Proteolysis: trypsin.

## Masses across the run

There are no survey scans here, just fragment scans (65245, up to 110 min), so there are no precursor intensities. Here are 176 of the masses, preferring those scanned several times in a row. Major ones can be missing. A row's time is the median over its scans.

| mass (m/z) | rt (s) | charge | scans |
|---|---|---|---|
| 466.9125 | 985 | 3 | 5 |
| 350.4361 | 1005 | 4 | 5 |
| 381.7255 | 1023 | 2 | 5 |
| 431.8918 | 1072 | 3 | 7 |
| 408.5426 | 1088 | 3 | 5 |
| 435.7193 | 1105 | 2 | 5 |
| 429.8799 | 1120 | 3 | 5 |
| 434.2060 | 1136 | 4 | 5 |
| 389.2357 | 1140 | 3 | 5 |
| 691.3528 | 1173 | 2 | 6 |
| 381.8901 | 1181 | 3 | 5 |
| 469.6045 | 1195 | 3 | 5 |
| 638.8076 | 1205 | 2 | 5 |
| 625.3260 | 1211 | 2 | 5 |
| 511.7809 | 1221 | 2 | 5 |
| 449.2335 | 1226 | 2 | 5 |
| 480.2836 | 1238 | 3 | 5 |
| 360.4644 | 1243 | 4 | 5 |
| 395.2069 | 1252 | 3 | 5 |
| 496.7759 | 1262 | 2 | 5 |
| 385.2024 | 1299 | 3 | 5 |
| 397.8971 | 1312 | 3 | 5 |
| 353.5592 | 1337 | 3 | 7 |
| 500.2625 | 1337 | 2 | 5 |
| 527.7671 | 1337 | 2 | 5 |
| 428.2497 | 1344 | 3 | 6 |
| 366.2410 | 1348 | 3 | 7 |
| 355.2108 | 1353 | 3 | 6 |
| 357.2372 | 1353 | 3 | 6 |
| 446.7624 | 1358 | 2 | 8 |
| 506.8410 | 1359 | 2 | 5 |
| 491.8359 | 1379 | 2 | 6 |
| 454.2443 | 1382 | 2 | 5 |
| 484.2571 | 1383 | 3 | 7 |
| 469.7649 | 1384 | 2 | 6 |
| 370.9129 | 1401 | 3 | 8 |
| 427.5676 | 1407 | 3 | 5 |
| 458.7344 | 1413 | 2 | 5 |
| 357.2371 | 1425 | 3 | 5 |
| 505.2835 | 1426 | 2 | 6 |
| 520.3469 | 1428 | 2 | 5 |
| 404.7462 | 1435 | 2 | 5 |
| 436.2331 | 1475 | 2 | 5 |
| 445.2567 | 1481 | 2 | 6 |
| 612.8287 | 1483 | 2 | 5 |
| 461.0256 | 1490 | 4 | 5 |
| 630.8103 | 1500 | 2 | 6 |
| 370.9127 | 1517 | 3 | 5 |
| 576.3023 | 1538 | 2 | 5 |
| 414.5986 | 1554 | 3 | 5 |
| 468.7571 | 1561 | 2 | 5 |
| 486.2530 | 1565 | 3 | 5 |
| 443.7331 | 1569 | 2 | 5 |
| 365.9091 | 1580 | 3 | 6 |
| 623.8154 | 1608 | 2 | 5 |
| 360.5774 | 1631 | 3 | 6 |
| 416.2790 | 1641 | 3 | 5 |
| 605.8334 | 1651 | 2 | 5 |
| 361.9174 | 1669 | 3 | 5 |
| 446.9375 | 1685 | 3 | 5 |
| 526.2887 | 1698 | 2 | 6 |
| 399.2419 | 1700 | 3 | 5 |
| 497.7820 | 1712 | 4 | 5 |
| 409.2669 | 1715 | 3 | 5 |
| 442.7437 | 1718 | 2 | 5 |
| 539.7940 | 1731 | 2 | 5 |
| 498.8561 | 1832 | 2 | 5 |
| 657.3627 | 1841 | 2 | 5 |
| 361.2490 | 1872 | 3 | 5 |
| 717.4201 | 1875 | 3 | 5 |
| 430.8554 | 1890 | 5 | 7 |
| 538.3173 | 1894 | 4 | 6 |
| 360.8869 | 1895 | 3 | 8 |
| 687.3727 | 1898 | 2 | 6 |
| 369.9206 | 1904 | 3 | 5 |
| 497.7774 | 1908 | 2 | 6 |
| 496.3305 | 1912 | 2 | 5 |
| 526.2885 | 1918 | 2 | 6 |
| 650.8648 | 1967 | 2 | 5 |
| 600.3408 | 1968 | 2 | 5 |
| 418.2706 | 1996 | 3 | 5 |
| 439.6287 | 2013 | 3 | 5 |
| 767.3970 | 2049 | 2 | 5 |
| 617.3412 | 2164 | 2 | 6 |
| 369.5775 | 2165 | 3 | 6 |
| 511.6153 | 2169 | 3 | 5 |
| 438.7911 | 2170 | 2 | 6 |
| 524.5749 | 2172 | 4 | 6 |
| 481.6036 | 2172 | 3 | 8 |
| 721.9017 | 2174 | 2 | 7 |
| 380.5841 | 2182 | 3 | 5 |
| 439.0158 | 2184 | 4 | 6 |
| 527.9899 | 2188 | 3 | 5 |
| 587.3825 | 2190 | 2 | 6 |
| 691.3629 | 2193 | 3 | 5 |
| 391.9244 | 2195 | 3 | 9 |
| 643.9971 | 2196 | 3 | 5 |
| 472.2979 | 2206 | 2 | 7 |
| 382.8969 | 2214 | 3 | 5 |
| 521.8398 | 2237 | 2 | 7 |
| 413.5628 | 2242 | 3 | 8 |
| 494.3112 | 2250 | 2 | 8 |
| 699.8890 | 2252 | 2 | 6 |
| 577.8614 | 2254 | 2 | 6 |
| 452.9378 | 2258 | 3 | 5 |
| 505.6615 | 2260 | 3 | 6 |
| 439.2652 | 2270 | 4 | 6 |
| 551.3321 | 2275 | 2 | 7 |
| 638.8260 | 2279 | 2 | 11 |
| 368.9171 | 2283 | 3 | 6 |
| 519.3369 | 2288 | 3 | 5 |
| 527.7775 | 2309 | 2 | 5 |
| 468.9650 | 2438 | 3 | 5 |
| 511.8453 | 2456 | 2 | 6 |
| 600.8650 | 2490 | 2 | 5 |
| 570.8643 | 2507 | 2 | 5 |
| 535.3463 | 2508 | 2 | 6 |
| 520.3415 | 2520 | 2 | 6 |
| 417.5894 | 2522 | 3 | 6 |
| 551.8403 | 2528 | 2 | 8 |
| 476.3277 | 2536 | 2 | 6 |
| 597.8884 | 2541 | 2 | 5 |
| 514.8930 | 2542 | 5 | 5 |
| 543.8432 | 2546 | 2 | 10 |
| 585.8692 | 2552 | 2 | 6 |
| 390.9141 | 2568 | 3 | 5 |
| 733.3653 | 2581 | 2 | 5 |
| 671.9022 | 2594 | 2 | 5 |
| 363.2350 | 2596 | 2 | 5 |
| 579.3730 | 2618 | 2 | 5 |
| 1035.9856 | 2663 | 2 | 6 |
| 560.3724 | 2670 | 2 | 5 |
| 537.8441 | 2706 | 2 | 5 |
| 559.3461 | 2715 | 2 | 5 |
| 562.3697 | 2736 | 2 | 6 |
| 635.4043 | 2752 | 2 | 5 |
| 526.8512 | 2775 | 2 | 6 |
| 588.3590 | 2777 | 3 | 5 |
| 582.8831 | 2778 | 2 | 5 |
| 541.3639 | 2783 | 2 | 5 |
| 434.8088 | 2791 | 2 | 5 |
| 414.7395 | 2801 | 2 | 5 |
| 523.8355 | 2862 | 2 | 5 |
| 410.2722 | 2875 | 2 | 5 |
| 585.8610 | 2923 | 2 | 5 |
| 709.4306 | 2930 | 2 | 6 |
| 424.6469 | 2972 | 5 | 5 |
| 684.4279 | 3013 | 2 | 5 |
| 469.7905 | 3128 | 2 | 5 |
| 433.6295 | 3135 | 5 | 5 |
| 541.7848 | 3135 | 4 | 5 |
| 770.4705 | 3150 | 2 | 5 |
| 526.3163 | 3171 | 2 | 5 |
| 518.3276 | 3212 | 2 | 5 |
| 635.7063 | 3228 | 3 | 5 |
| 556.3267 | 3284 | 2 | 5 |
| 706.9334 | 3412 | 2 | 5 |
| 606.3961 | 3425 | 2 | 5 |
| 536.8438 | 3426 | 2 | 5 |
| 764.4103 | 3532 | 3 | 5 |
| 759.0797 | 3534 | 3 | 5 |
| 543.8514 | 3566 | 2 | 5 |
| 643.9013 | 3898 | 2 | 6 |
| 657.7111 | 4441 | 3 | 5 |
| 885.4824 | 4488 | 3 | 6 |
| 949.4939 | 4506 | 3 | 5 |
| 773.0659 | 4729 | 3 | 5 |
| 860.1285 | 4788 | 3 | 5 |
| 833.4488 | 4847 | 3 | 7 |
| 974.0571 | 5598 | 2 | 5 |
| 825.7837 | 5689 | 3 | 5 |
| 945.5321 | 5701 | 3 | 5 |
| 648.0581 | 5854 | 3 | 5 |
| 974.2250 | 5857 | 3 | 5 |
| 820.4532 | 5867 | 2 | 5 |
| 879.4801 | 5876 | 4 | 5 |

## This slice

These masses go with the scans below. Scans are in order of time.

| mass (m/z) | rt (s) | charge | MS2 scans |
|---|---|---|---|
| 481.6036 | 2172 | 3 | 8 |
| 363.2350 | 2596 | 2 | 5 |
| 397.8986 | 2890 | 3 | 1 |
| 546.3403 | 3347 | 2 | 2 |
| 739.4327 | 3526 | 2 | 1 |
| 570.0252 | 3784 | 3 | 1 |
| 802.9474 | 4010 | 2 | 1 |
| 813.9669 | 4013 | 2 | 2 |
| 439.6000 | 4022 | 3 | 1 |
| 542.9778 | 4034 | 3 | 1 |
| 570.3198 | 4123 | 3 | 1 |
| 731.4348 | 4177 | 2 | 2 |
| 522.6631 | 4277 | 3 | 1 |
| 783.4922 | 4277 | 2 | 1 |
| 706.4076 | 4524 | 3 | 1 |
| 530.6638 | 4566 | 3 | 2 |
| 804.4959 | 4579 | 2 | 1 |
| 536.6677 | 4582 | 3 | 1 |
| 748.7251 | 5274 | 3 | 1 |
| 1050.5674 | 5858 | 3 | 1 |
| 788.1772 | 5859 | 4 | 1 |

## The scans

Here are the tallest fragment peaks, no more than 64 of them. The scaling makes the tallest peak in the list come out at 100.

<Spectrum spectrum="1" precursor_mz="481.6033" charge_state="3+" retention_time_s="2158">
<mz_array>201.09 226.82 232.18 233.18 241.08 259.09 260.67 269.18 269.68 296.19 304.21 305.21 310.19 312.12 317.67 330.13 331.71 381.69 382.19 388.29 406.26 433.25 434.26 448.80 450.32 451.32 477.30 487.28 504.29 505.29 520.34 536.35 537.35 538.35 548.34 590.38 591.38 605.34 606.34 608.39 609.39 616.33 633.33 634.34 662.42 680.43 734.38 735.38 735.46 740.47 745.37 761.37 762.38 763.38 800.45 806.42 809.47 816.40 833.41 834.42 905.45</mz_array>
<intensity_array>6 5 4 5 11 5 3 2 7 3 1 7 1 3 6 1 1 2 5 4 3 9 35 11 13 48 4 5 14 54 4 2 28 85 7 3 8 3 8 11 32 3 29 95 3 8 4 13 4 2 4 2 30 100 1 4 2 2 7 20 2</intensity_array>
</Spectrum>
Top candidate: (tmtpro)-EAEEAASK(tmtpro) (near certain, 99%)
Annotation: 201.09 = AE internal; 241.08 = EE-H2O internal; 259.09 = EE internal; 260.67 = y2-H2O++; 269.68 = y2++; 296.19 = y3-H2O++; 305.21 = whole tag; 312.12 = AEE-H2O internal; 330.13 = AEE internal; 331.71 = y4-H2O++; 406.26 = a1; 434.26 = b1; 451.32 = y1; 477.30 = a2; 487.28 = b2-H2O; 505.29 = b2; 520.34 = y2-H2O; 538.35 = y2; 591.38 = y3-H2O; 606.34 = a3; 609.39 = y3; 616.33 = b3-H2O; 634.34 = b3; 662.42 = y4-H2O; 680.43 = y4; 735.38 = a4; 745.37 = b4-H2O; 763.38 = b4; 806.42 = a5; 809.47 = y5; 816.40 = b5-H2O; 834.42 = b5; 905.45 = b6

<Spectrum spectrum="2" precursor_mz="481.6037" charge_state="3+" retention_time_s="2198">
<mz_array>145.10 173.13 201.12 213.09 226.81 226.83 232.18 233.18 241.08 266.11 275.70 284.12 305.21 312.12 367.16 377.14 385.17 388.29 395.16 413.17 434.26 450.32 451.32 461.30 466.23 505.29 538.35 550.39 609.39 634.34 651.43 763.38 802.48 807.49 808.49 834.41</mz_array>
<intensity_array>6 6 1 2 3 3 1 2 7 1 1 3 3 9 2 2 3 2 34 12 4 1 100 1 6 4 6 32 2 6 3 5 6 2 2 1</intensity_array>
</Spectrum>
Same precursor as scan 1. The peaks in common include that scan's b1, b2, b3, b4, b5, y1, y2 and y3.
Top candidate: (tmtpro)-EAEEAASK(tmtpro) (near certain, 99%)
Annotation: 305.21 = whole tag; 434.26 = b1; 451.32 = y1; 505.29 = b2; 538.35 = y2; 609.39 = y3; 634.34 = b3; 763.38 = b4; 834.41 = b5

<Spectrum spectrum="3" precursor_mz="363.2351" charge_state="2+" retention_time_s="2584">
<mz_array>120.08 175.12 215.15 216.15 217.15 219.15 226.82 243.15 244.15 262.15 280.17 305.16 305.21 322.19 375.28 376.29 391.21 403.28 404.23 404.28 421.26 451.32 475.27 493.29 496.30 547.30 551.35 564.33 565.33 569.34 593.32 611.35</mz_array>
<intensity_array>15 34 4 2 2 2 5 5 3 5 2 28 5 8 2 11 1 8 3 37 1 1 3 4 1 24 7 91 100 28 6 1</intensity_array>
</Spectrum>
Top candidate: unidentified

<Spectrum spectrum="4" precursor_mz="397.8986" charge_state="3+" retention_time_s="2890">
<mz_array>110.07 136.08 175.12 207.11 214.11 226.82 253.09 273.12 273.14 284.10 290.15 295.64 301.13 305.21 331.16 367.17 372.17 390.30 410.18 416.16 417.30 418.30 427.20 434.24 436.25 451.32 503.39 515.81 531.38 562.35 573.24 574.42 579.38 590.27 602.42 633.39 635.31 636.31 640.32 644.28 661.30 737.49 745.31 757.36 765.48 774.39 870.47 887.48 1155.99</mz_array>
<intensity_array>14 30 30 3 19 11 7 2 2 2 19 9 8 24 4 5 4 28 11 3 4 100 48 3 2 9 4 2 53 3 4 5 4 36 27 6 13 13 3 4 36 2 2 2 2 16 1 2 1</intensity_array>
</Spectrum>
Top candidate: (tmtpro)-LLAYHDR (near certain, 99%)
Annotation: 110.07 = imm(H); 136.08 = imm(Y); 175.12 = y1; 214.11 = y3++; 253.09 = HD internal; 273.12 = y2-NH3; 273.14 = YH-CO internal; 290.15 = y2; 295.64 = y4++; 301.13 = YH internal; 305.21 = whole tag; 331.16 = y5++; 372.17 = AYH internal; 390.30 = a1; 410.18 = y3-NH3; 416.16 = YHD internal; 418.30 = b1; 427.20 = y3; 503.39 = a2; 531.38 = b2; 573.24 = y4-NH3; 574.42 = a3; 590.27 = y4; 602.42 = b3; 644.28 = y5-NH3; 661.30 = y5; 737.49 = a4; 757.36 = y6-NH3; 765.48 = b4; 774.39 = y6

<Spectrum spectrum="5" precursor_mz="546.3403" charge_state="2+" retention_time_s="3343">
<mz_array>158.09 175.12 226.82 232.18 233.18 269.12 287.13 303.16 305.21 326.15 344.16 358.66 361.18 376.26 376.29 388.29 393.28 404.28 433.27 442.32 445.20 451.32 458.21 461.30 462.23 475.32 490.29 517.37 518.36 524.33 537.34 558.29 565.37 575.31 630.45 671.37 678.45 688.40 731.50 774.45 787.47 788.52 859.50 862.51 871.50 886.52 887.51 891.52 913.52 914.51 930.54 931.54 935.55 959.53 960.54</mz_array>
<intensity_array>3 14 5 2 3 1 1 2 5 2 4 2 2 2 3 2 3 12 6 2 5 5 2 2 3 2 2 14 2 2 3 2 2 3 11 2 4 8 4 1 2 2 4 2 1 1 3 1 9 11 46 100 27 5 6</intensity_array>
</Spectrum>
Top candidate: (tmtpro)-VLLTGER (near certain, 99%)
Annotation: 158.09 = y1-NH3; 175.12 = y1; 287.13 = y2-NH3; 305.21 = whole tag; 344.16 = y3-NH3; 361.18 = y3; 376.29 = a1; 404.28 = b1; 445.20 = y4-NH3; 462.23 = y4; 517.37 = b2; 537.34 = p-H2O++; 558.29 = y5-NH3; 575.31 = y5; 630.45 = b3; 671.37 = y6-NH3; 688.40 = y6; 731.50 = b4; 788.52 = b5

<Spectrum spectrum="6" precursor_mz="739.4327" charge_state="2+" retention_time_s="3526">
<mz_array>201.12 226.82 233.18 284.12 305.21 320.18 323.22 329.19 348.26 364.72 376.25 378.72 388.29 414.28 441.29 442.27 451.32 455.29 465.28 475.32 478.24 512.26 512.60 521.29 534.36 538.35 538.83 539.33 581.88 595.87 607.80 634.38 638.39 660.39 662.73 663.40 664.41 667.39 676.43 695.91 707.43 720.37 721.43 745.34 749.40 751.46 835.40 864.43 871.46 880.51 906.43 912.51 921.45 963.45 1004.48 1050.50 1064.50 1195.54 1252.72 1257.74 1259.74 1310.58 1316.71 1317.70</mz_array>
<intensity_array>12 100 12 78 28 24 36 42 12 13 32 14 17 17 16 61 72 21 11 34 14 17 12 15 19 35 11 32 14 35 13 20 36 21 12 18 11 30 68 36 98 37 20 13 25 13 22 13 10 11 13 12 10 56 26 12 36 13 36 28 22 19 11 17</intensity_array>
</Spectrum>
Top candidate: (tmtpro)-AVYLEM(ox)K(tmtpro) (very likely, 90%)
Annotation: 305.21 = whole tag; 348.26 = a1; 376.25 = b1; 451.32 = y1; 475.32 = b2; 534.36 = y2-CH4SO; 638.39 = b3; 663.40 = y3-CH4SO; 707.43 = p-CH4SO++; 751.46 = b4; 880.51 = b5

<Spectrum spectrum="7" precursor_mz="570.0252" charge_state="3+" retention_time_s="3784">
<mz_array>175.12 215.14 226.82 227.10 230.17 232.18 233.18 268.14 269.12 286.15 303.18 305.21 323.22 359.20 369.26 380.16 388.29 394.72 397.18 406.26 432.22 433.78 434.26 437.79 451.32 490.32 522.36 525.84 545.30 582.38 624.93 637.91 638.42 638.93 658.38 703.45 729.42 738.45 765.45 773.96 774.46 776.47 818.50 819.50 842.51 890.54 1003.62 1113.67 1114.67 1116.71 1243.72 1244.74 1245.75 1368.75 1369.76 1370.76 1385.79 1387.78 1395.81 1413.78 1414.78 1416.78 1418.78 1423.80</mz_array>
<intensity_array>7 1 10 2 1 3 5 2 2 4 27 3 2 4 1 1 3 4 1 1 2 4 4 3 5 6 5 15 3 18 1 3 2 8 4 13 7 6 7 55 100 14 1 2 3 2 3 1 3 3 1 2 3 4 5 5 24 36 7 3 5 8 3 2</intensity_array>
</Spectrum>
Top candidate: (tmtpro)-EK(tmtpro)LALLEQR (near certain, 99%)
Annotation: 175.12 = y1; 286.15 = y2-NH3; 303.18 = y2; 305.21 = whole tag; 406.26 = a1; 432.22 = y3; 433.78 = b2++; 434.26 = b1; 490.32 = b3++; 525.84 = b4++; 545.30 = y4; 582.38 = b5++; 637.91 = y8++; 638.93 = b6++; 658.38 = y5; 703.45 = b7++; 729.42 = y6; 842.51 = y7

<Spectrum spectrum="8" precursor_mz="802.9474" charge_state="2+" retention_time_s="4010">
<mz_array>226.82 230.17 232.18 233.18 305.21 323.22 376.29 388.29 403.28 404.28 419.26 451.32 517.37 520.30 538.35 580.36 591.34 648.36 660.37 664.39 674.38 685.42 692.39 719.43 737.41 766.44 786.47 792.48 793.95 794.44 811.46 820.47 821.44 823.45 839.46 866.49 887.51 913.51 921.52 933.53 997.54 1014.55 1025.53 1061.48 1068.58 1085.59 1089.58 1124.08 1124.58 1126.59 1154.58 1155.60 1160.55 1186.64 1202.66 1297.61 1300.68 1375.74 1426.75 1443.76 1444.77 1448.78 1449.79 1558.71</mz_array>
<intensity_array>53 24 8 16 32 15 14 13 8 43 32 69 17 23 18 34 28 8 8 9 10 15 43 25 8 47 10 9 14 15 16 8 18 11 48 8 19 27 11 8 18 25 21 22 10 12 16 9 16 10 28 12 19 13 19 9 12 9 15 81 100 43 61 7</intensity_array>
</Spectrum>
Top candidate: (tmtpro)-NTATFWEK(tmtpro) (near certain, 99%)
Annotation: 305.21 = whole tag; 419.26 = b1; 451.32 = y1; 520.30 = b2; 580.36 = y2; 591.34 = b3; 664.39 = a4; 674.38 = b4-H2O; 692.39 = b4; 766.44 = y3; 793.95 = p-H2O++; 794.44 = p-NH3++; 811.46 = a5; 821.44 = b5-H2O; 839.46 = b5; 913.51 = y4; 997.54 = y5-NH3; 1014.55 = y5; 1025.53 = b6; 1085.59 = y6; 1154.58 = b7; 1186.64 = y7

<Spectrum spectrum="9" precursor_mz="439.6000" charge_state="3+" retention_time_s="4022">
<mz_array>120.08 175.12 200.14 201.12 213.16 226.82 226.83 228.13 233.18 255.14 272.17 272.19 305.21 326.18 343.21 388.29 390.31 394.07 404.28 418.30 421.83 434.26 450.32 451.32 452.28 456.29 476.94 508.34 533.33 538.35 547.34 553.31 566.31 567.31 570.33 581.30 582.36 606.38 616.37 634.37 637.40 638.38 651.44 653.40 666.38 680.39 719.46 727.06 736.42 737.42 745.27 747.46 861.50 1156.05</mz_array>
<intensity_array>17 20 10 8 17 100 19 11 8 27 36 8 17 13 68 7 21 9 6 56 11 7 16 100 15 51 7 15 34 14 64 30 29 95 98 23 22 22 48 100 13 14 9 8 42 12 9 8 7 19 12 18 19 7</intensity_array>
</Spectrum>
Top candidate: (tmtpro)-LESLNIAPR (near certain, 99%)
Annotation: 175.12 = y1; 200.14 = LN-CO internal; 201.12 = SL internal; 228.13 = LN internal; 255.14 = y2-NH3; 272.17 = y2; 305.21 = whole tag; 326.18 = y3-NH3; 343.21 = y3; 390.31 = a1; 418.30 = b1; 456.29 = y4; 547.34 = b2; 553.31 = y5-NH3; 570.33 = y5; 606.38 = a3; 616.37 = b3-H2O; 634.37 = b3; 719.46 = a4; 747.46 = b4; 861.50 = b5

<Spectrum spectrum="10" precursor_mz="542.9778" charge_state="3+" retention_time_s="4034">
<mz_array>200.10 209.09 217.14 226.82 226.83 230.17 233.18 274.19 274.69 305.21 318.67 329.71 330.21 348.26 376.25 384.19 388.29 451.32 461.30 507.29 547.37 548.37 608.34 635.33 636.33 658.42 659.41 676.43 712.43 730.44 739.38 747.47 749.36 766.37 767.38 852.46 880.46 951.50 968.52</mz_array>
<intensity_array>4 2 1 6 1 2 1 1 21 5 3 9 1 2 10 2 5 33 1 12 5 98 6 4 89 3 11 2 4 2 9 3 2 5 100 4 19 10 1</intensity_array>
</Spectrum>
Top candidate: (tmtpro)-AMEMLAQPK(tmtpro) (near certain, 99%)
Annotation: 200.10 = AQ internal; 274.69 = y2++; 305.21 = whole tag; 330.21 = y3-NH3++; 348.26 = a1; 376.25 = b1; 451.32 = y1; 507.29 = b2; 548.37 = y2; 608.34 = a3; 636.33 = b3; 658.42 = y3-H2O; 659.41 = y3-NH3; 676.43 = y3; 730.44 = y4-NH3; 739.38 = a4; 747.47 = y4; 749.36 = b4-H2O; 767.38 = b4; 852.46 = a5; 880.46 = b5; 951.50 = b6

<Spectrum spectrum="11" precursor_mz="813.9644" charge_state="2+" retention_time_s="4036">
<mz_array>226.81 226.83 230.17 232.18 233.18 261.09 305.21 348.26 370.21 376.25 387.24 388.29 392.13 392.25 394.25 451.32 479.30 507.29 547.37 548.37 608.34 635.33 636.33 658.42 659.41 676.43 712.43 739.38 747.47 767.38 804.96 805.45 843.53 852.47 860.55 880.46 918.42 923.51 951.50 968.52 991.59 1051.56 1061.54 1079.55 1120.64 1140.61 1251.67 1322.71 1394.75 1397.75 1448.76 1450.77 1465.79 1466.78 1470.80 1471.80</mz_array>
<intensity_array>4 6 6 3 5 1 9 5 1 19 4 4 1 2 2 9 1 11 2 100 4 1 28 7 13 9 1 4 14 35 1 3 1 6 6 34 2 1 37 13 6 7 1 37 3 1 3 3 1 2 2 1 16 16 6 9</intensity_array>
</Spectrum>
Same neutral mass as scan 10, in a different charge state and at about the same time. Shared peaks include that scan's b3, b4, b5, b6, y1, y2, y3 and y4.
Top candidate: (tmtpro)-AMEMLAQPK(tmtpro) (near certain, 99%)
Annotation: 261.09 = ME internal; 305.21 = whole tag; 348.26 = a1; 376.25 = b1; 392.13 = MEM internal; 451.32 = y1; 479.30 = a2; 507.29 = b2; 548.37 = y2; 608.34 = a3; 636.33 = b3; 658.42 = y3-H2O; 659.41 = y3-NH3; 676.43 = y3; 739.38 = a4; 747.47 = y4; 767.38 = b4; 804.96 = p-H2O++; 805.45 = p-NH3++; 843.53 = y5-NH3; 852.47 = a5; 860.55 = y5; 880.46 = b5; 923.51 = a6; 951.50 = b6; 991.59 = y6; 1051.56 = a7; 1061.54 = b7-H2O; 1079.55 = b7; 1120.64 = y7; 1251.67 = y8

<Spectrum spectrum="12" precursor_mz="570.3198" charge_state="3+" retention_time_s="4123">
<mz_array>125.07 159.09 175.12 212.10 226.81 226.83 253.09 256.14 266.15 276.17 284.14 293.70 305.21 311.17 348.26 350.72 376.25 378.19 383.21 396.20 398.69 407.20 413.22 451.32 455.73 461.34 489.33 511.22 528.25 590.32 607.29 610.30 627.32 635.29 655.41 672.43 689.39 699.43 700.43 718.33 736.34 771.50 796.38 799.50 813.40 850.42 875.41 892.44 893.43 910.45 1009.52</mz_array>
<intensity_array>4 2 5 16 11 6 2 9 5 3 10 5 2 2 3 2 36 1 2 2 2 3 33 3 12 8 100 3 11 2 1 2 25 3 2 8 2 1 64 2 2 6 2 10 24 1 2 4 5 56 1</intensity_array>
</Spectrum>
Top candidate: (tmtpro)-ALPNVPWVDHTR (near certain, 99%)
Annotation: 159.09 = imm(W); 175.12 = y1; 212.10 = PN internal; 253.09 = DH internal; 256.14 = PW-CO internal; 276.17 = y2; 284.14 = PW internal; 305.21 = whole tag; 311.17 = PNV internal; 348.26 = a1; 376.25 = b1; 383.21 = VPW internal; 396.20 = y3-NH3; 398.69 = y6-NH3++; 407.20 = y6++; 413.22 = y3; 455.73 = y7++; 461.34 = a2; 489.33 = b2; 511.22 = y4-NH3; 528.25 = y4; 610.30 = y5-NH3; 627.32 = y5; 635.29 = PWVDH internal; 672.43 = a4; 700.43 = b4; 736.34 = PWVDHT internal; 771.50 = a5; 796.38 = y6-NH3; 799.50 = b5; 813.40 = y6; 892.44 = y7-H2O; 893.43 = y7-NH3; 910.45 = y7; 1009.52 = y8

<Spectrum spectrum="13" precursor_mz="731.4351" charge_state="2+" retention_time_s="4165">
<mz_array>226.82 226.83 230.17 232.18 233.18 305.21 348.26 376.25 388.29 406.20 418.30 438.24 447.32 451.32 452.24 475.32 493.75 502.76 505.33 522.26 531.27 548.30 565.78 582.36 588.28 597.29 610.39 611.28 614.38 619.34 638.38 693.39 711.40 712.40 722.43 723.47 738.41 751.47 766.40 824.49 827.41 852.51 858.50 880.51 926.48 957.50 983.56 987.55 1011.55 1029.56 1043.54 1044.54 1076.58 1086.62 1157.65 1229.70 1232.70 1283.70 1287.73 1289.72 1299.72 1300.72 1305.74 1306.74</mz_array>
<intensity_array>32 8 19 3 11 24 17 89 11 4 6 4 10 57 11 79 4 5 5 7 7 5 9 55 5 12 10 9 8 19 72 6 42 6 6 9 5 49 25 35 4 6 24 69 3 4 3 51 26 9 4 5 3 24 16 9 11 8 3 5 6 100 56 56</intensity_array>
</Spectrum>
Compared with scan 6, this peptide measures about 16.00 Da lighter. Shared peaks include scan 6's b1, b2, b3, b4, b5 and y1.
Top candidate: (tmtpro)-AVYLEMK(tmtpro) (near certain, 99%)
Annotation: 305.21 = whole tag; 348.26 = a1; 376.25 = b1; 406.20 = YLE internal; 447.32 = a2; 451.32 = y1; 475.32 = b2; 582.36 = y2; 610.39 = a3; 638.38 = b3; 693.39 = y3-H2O; 711.40 = y3; 722.43 = p-H2O++; 723.47 = a4; 751.47 = b4; 824.49 = y4; 852.51 = a5; 880.51 = b5; 983.56 = a6; 987.55 = y5; 1011.55 = b6; 1086.62 = y6

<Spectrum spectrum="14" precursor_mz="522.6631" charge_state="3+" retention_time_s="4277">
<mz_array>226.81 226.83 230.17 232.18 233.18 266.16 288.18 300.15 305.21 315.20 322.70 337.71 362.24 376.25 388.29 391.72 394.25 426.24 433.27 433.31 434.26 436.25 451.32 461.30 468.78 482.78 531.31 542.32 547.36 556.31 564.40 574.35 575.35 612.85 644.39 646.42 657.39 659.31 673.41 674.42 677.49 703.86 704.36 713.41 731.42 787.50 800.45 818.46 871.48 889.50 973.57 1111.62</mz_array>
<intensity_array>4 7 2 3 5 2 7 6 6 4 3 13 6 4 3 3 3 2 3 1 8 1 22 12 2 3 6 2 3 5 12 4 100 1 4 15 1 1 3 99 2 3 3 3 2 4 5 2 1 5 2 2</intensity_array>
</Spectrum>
Top candidate: (tmtpro)-EPLSSAILK(tmtpro) (near certain, 99%)
Annotation: 305.21 = whole tag; 433.31 = y1-H2O; 434.26 = b1; 451.32 = y1; 531.31 = b2; 564.40 = y2; 644.39 = b3; 677.49 = y3; 713.41 = b4-H2O; 731.42 = b4; 800.45 = b5-H2O; 818.46 = b5; 871.48 = b6-H2O; 889.50 = b6

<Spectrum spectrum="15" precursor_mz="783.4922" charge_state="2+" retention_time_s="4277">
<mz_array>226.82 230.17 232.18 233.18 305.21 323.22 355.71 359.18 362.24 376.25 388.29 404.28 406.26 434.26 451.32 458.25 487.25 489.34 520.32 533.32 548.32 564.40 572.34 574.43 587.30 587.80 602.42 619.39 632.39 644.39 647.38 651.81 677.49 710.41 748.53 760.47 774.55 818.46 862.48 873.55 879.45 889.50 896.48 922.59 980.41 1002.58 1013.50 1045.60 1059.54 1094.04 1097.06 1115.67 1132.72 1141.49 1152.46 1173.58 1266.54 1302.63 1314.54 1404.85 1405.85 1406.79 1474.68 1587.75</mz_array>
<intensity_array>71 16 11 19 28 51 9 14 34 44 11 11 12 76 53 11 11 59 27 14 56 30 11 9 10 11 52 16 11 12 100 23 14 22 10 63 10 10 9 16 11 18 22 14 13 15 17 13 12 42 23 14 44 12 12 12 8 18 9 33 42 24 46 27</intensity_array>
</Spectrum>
Same neutral mass as scan 14, at another charge and at about the same time. Recurring here: that scan's b1, b3, b5, b6, y1, y2 and y3.
Top candidate: (tmtpro)-EPLSSAILK(tmtpro) (near certain, 99%)
Annotation: 305.21 = whole tag; 406.26 = a1; 434.26 = b1; 451.32 = y1; 564.40 = y2; 644.39 = b3; 677.49 = y3; 748.53 = y4; 818.46 = b5; 889.50 = b6; 922.59 = y6; 1002.58 = b7; 1115.67 = b8; 1132.72 = y8

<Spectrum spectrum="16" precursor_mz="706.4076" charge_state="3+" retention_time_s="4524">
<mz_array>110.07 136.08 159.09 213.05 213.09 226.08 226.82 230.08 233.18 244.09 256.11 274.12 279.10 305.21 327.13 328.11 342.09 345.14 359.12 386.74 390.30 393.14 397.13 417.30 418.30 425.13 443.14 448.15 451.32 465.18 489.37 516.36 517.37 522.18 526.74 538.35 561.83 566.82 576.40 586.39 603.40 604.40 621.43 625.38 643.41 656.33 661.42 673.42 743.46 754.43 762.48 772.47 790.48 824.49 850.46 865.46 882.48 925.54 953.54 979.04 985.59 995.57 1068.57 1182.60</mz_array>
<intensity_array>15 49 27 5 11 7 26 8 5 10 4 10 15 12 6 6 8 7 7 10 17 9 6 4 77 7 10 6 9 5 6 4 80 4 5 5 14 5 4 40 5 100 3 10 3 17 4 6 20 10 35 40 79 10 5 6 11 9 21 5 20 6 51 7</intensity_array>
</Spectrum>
Top candidate: (tmtpro)-LPIDIEHLQESSK(tmtpro) (near certain, 99%)
Annotation: 110.07 = imm(H); 305.21 = whole tag; 327.13 = QES-H2O internal; 345.14 = QES internal; 390.30 = a1; 418.30 = b1; 451.32 = y1; 538.35 = y2; 561.83 = b7++; 566.82 = y7++; 625.38 = y3; 743.46 = b4; 754.43 = y4; 850.46 = y12++; 865.46 = y5-NH3; 882.48 = y5; 985.59 = b6; 995.57 = y6

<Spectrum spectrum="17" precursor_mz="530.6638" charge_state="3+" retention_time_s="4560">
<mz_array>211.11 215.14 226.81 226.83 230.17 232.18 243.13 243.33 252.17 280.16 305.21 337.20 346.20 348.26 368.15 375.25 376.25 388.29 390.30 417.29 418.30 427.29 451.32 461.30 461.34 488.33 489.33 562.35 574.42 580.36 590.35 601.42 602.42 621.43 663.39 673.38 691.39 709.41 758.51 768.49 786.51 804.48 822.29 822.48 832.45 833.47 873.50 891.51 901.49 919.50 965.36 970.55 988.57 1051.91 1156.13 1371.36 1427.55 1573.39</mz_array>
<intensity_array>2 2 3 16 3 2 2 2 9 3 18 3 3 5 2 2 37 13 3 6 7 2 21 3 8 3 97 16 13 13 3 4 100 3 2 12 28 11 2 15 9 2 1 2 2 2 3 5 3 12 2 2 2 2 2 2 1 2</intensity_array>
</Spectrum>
Top candidate: no reliable match

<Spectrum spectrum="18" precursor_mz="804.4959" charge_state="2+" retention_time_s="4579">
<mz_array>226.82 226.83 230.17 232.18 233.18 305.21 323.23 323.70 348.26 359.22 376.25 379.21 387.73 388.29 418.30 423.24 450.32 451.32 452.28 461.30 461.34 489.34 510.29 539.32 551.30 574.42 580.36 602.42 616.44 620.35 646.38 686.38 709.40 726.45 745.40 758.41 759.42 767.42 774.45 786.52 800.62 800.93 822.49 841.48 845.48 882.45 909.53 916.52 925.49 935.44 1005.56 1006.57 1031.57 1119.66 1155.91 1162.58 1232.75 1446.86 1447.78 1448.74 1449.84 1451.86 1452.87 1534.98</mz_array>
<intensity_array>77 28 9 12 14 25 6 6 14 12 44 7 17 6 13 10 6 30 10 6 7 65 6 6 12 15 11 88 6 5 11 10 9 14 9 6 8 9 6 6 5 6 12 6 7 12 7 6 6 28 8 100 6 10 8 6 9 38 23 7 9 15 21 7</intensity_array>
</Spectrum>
Top candidate: (tmtpro)-ALLPSLEEK(tmtpro) (near certain, 99%)
Annotation: 305.21 = whole tag; 348.26 = a1; 376.25 = b1; 451.32 = y1; 461.34 = a2; 489.34 = b2; 574.42 = a3; 580.36 = y2; 602.42 = b3; 709.40 = y3; 822.49 = y4; 909.53 = y5; 1006.57 = y6; 1119.66 = y7; 1232.75 = y8

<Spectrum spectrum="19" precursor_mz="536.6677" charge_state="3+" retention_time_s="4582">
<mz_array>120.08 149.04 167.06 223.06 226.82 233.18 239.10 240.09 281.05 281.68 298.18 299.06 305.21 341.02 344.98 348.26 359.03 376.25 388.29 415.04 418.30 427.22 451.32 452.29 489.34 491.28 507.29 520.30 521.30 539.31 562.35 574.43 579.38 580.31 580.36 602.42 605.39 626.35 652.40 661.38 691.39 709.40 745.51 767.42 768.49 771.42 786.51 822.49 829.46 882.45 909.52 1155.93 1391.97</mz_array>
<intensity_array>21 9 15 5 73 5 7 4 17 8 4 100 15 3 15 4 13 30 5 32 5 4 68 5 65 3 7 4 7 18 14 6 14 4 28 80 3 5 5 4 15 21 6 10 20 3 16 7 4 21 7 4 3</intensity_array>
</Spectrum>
Same neutral mass as scan 18, in a different charge state and at about the same time. Shared peaks include scan 18's b1, b2, b3, y1, y2, y3, y4 and y5.
Top candidate: (tmtpro)-ALLPSLEEK(tmtpro) (near certain, 99%)
Annotation: 281.68 = y2-H2O++; 298.18 = LPS internal; 305.21 = whole tag; 348.26 = a1; 376.25 = b1; 427.22 = PSLE internal; 451.32 = y1; 489.34 = b2; 562.35 = y2-H2O; 574.43 = a3; 580.36 = y2; 602.42 = b3; 691.39 = y3-H2O; 709.40 = y3; 768.49 = b5-H2O; 786.51 = b5; 822.49 = y4; 909.52 = y5

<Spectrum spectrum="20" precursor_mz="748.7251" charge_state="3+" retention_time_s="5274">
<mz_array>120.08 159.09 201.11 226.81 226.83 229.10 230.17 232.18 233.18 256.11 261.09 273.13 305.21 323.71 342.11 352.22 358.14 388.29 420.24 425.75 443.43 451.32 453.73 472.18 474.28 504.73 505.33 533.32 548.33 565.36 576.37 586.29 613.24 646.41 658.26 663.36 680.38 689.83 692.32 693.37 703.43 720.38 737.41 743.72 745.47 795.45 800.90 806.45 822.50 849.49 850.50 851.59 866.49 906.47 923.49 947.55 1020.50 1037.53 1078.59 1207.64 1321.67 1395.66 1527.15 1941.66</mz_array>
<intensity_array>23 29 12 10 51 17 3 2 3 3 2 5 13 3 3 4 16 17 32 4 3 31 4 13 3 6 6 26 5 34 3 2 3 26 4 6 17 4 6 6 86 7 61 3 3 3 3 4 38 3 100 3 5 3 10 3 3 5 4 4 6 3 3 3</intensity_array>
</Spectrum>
Top candidate: (tmtpro)-DILGFPMENWGDNK(tmtpro) (near certain, 99%)
Annotation: 120.08 = imm(F); 159.09 = imm(W); 201.11 = PM-CO internal; 229.10 = PM internal; 261.09 = ME internal; 305.21 = whole tag; 358.14 = PME internal; 420.24 = b1; 451.32 = y1; 453.73 = y5-NH3++; 472.18 = PMEN internal; 505.33 = a2; 533.32 = b2; 548.33 = y2-NH3; 565.36 = y2; 646.41 = b3; 658.26 = PMENW internal; 663.36 = y3-NH3; 680.38 = y3; 703.43 = b4; 720.38 = y4-NH3; 737.41 = y4; 822.50 = a5; 850.50 = b5; 906.47 = y5-NH3; 923.49 = y5; 947.55 = b6; 1020.50 = y6-NH3; 1037.53 = y6; 1078.59 = b7; 1207.64 = b8; 1321.67 = b9

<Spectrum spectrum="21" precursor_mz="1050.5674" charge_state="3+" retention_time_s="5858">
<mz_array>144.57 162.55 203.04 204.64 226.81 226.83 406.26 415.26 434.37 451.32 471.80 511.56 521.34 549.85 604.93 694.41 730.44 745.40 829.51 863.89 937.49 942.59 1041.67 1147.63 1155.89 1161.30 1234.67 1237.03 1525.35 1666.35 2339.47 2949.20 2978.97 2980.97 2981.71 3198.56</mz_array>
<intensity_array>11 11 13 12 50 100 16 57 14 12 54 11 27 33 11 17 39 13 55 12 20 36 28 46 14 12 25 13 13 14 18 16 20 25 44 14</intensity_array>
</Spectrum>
Top candidate: (tmtpro)-TPLNVIVGMSDLLEESPLNEDQK(tmtpro) (very likely, 90%)
Annotation: 406.26 = b1; 451.32 = y1; 694.41 = y3; 730.44 = b4; 829.51 = b5; 937.49 = y5; 942.59 = b6; 1041.67 = b7; 1147.63 = y7; 1234.67 = y8

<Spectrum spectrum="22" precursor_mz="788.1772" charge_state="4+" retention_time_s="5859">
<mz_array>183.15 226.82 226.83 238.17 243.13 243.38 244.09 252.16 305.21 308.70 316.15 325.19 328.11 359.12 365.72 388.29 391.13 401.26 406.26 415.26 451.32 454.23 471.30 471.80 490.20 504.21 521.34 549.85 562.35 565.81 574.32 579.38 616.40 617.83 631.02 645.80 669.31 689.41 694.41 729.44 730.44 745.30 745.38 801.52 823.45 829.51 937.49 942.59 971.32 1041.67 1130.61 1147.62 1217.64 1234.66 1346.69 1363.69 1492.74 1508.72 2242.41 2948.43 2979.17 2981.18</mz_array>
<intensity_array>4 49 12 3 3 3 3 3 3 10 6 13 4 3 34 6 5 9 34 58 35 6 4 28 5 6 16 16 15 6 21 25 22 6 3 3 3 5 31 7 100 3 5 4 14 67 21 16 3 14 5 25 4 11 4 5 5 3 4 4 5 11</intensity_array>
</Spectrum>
Same neutral mass as scan 21, at another charge and at about the same time. The peaks in common include scan 21's b5, b6, b7, y1, y3, y5, y7 and y8.
Top candidate: (tmtpro)-TPLNVIVGMSDLLEESPLNEDQK(tmtpro) (near certain, 99%)
Annotation: 243.13 = LE internal; 244.09 = NE internal; 305.21 = whole tag; 316.15 = SDL internal; 325.19 = PLN internal; 359.12 = NED internal; 391.13 = GMSD internal; 406.26 = b1; 451.32 = y1; 454.23 = PLNE internal; 562.35 = y2-NH3; 565.81 = y7-NH3++; 574.32 = y7++; 579.38 = y2; 616.40 = b3; 617.83 = y8++; 694.41 = y3; 730.44 = b4; 823.45 = y4; 829.51 = b5; 937.49 = y5; 942.59 = b6; 1041.67 = b7; 1147.62 = y7; 1217.64 = y8-NH3; 1234.66 = y8; 1363.69 = y9; 1492.74 = y10

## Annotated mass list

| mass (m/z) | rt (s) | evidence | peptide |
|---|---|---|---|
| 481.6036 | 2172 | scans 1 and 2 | (tmtpro)-EAEEAASK(tmtpro) |
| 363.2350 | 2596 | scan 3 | unknown |
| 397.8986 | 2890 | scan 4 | (tmtpro)-LLAYHDR |
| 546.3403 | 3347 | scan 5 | (tmtpro)-VLLTGER |
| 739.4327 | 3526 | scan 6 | (tmtpro)-AVYLEM(ox)K(tmtpro) |
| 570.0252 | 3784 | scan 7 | (tmtpro)-EK(tmtpro)LALLEQR |
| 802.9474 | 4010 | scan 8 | (tmtpro)-NTATFWEK(tmtpro) |
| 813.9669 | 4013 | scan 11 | (tmtpro)-AMEMLAQPK(tmtpro) |
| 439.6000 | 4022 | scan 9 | (tmtpro)-LESLNIAPR |
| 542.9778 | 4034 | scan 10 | (tmtpro)-AMEMLAQPK(tmtpro) |
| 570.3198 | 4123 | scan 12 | (tmtpro)-ALPNVPWVDHTR |
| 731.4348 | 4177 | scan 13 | (tmtpro)-AVYLEMK(tmtpro) |
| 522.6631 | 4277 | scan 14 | (tmtpro)-EPLSSAILK(tmtpro) |
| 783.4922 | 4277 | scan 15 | (tmtpro)-EPLSSAILK(tmtpro) |
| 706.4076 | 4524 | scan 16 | (tmtpro)-LPIDIEHLQESSK(tmtpro) |
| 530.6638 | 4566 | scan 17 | unknown |
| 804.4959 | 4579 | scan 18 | (tmtpro)-ALLPSLEEK(tmtpro) |
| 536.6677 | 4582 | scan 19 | (tmtpro)-ALLPSLEEK(tmtpro) |
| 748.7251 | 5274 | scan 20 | (tmtpro)-DILGFPMENWGDNK(tmtpro) |
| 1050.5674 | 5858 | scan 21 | (tmtpro)-TPLNVIVGMSDLLEESPLNEDQK(tmtpro) |
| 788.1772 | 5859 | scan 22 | (tmtpro)-TPLNVIVGMSDLLEESPLNEDQK(tmtpro) |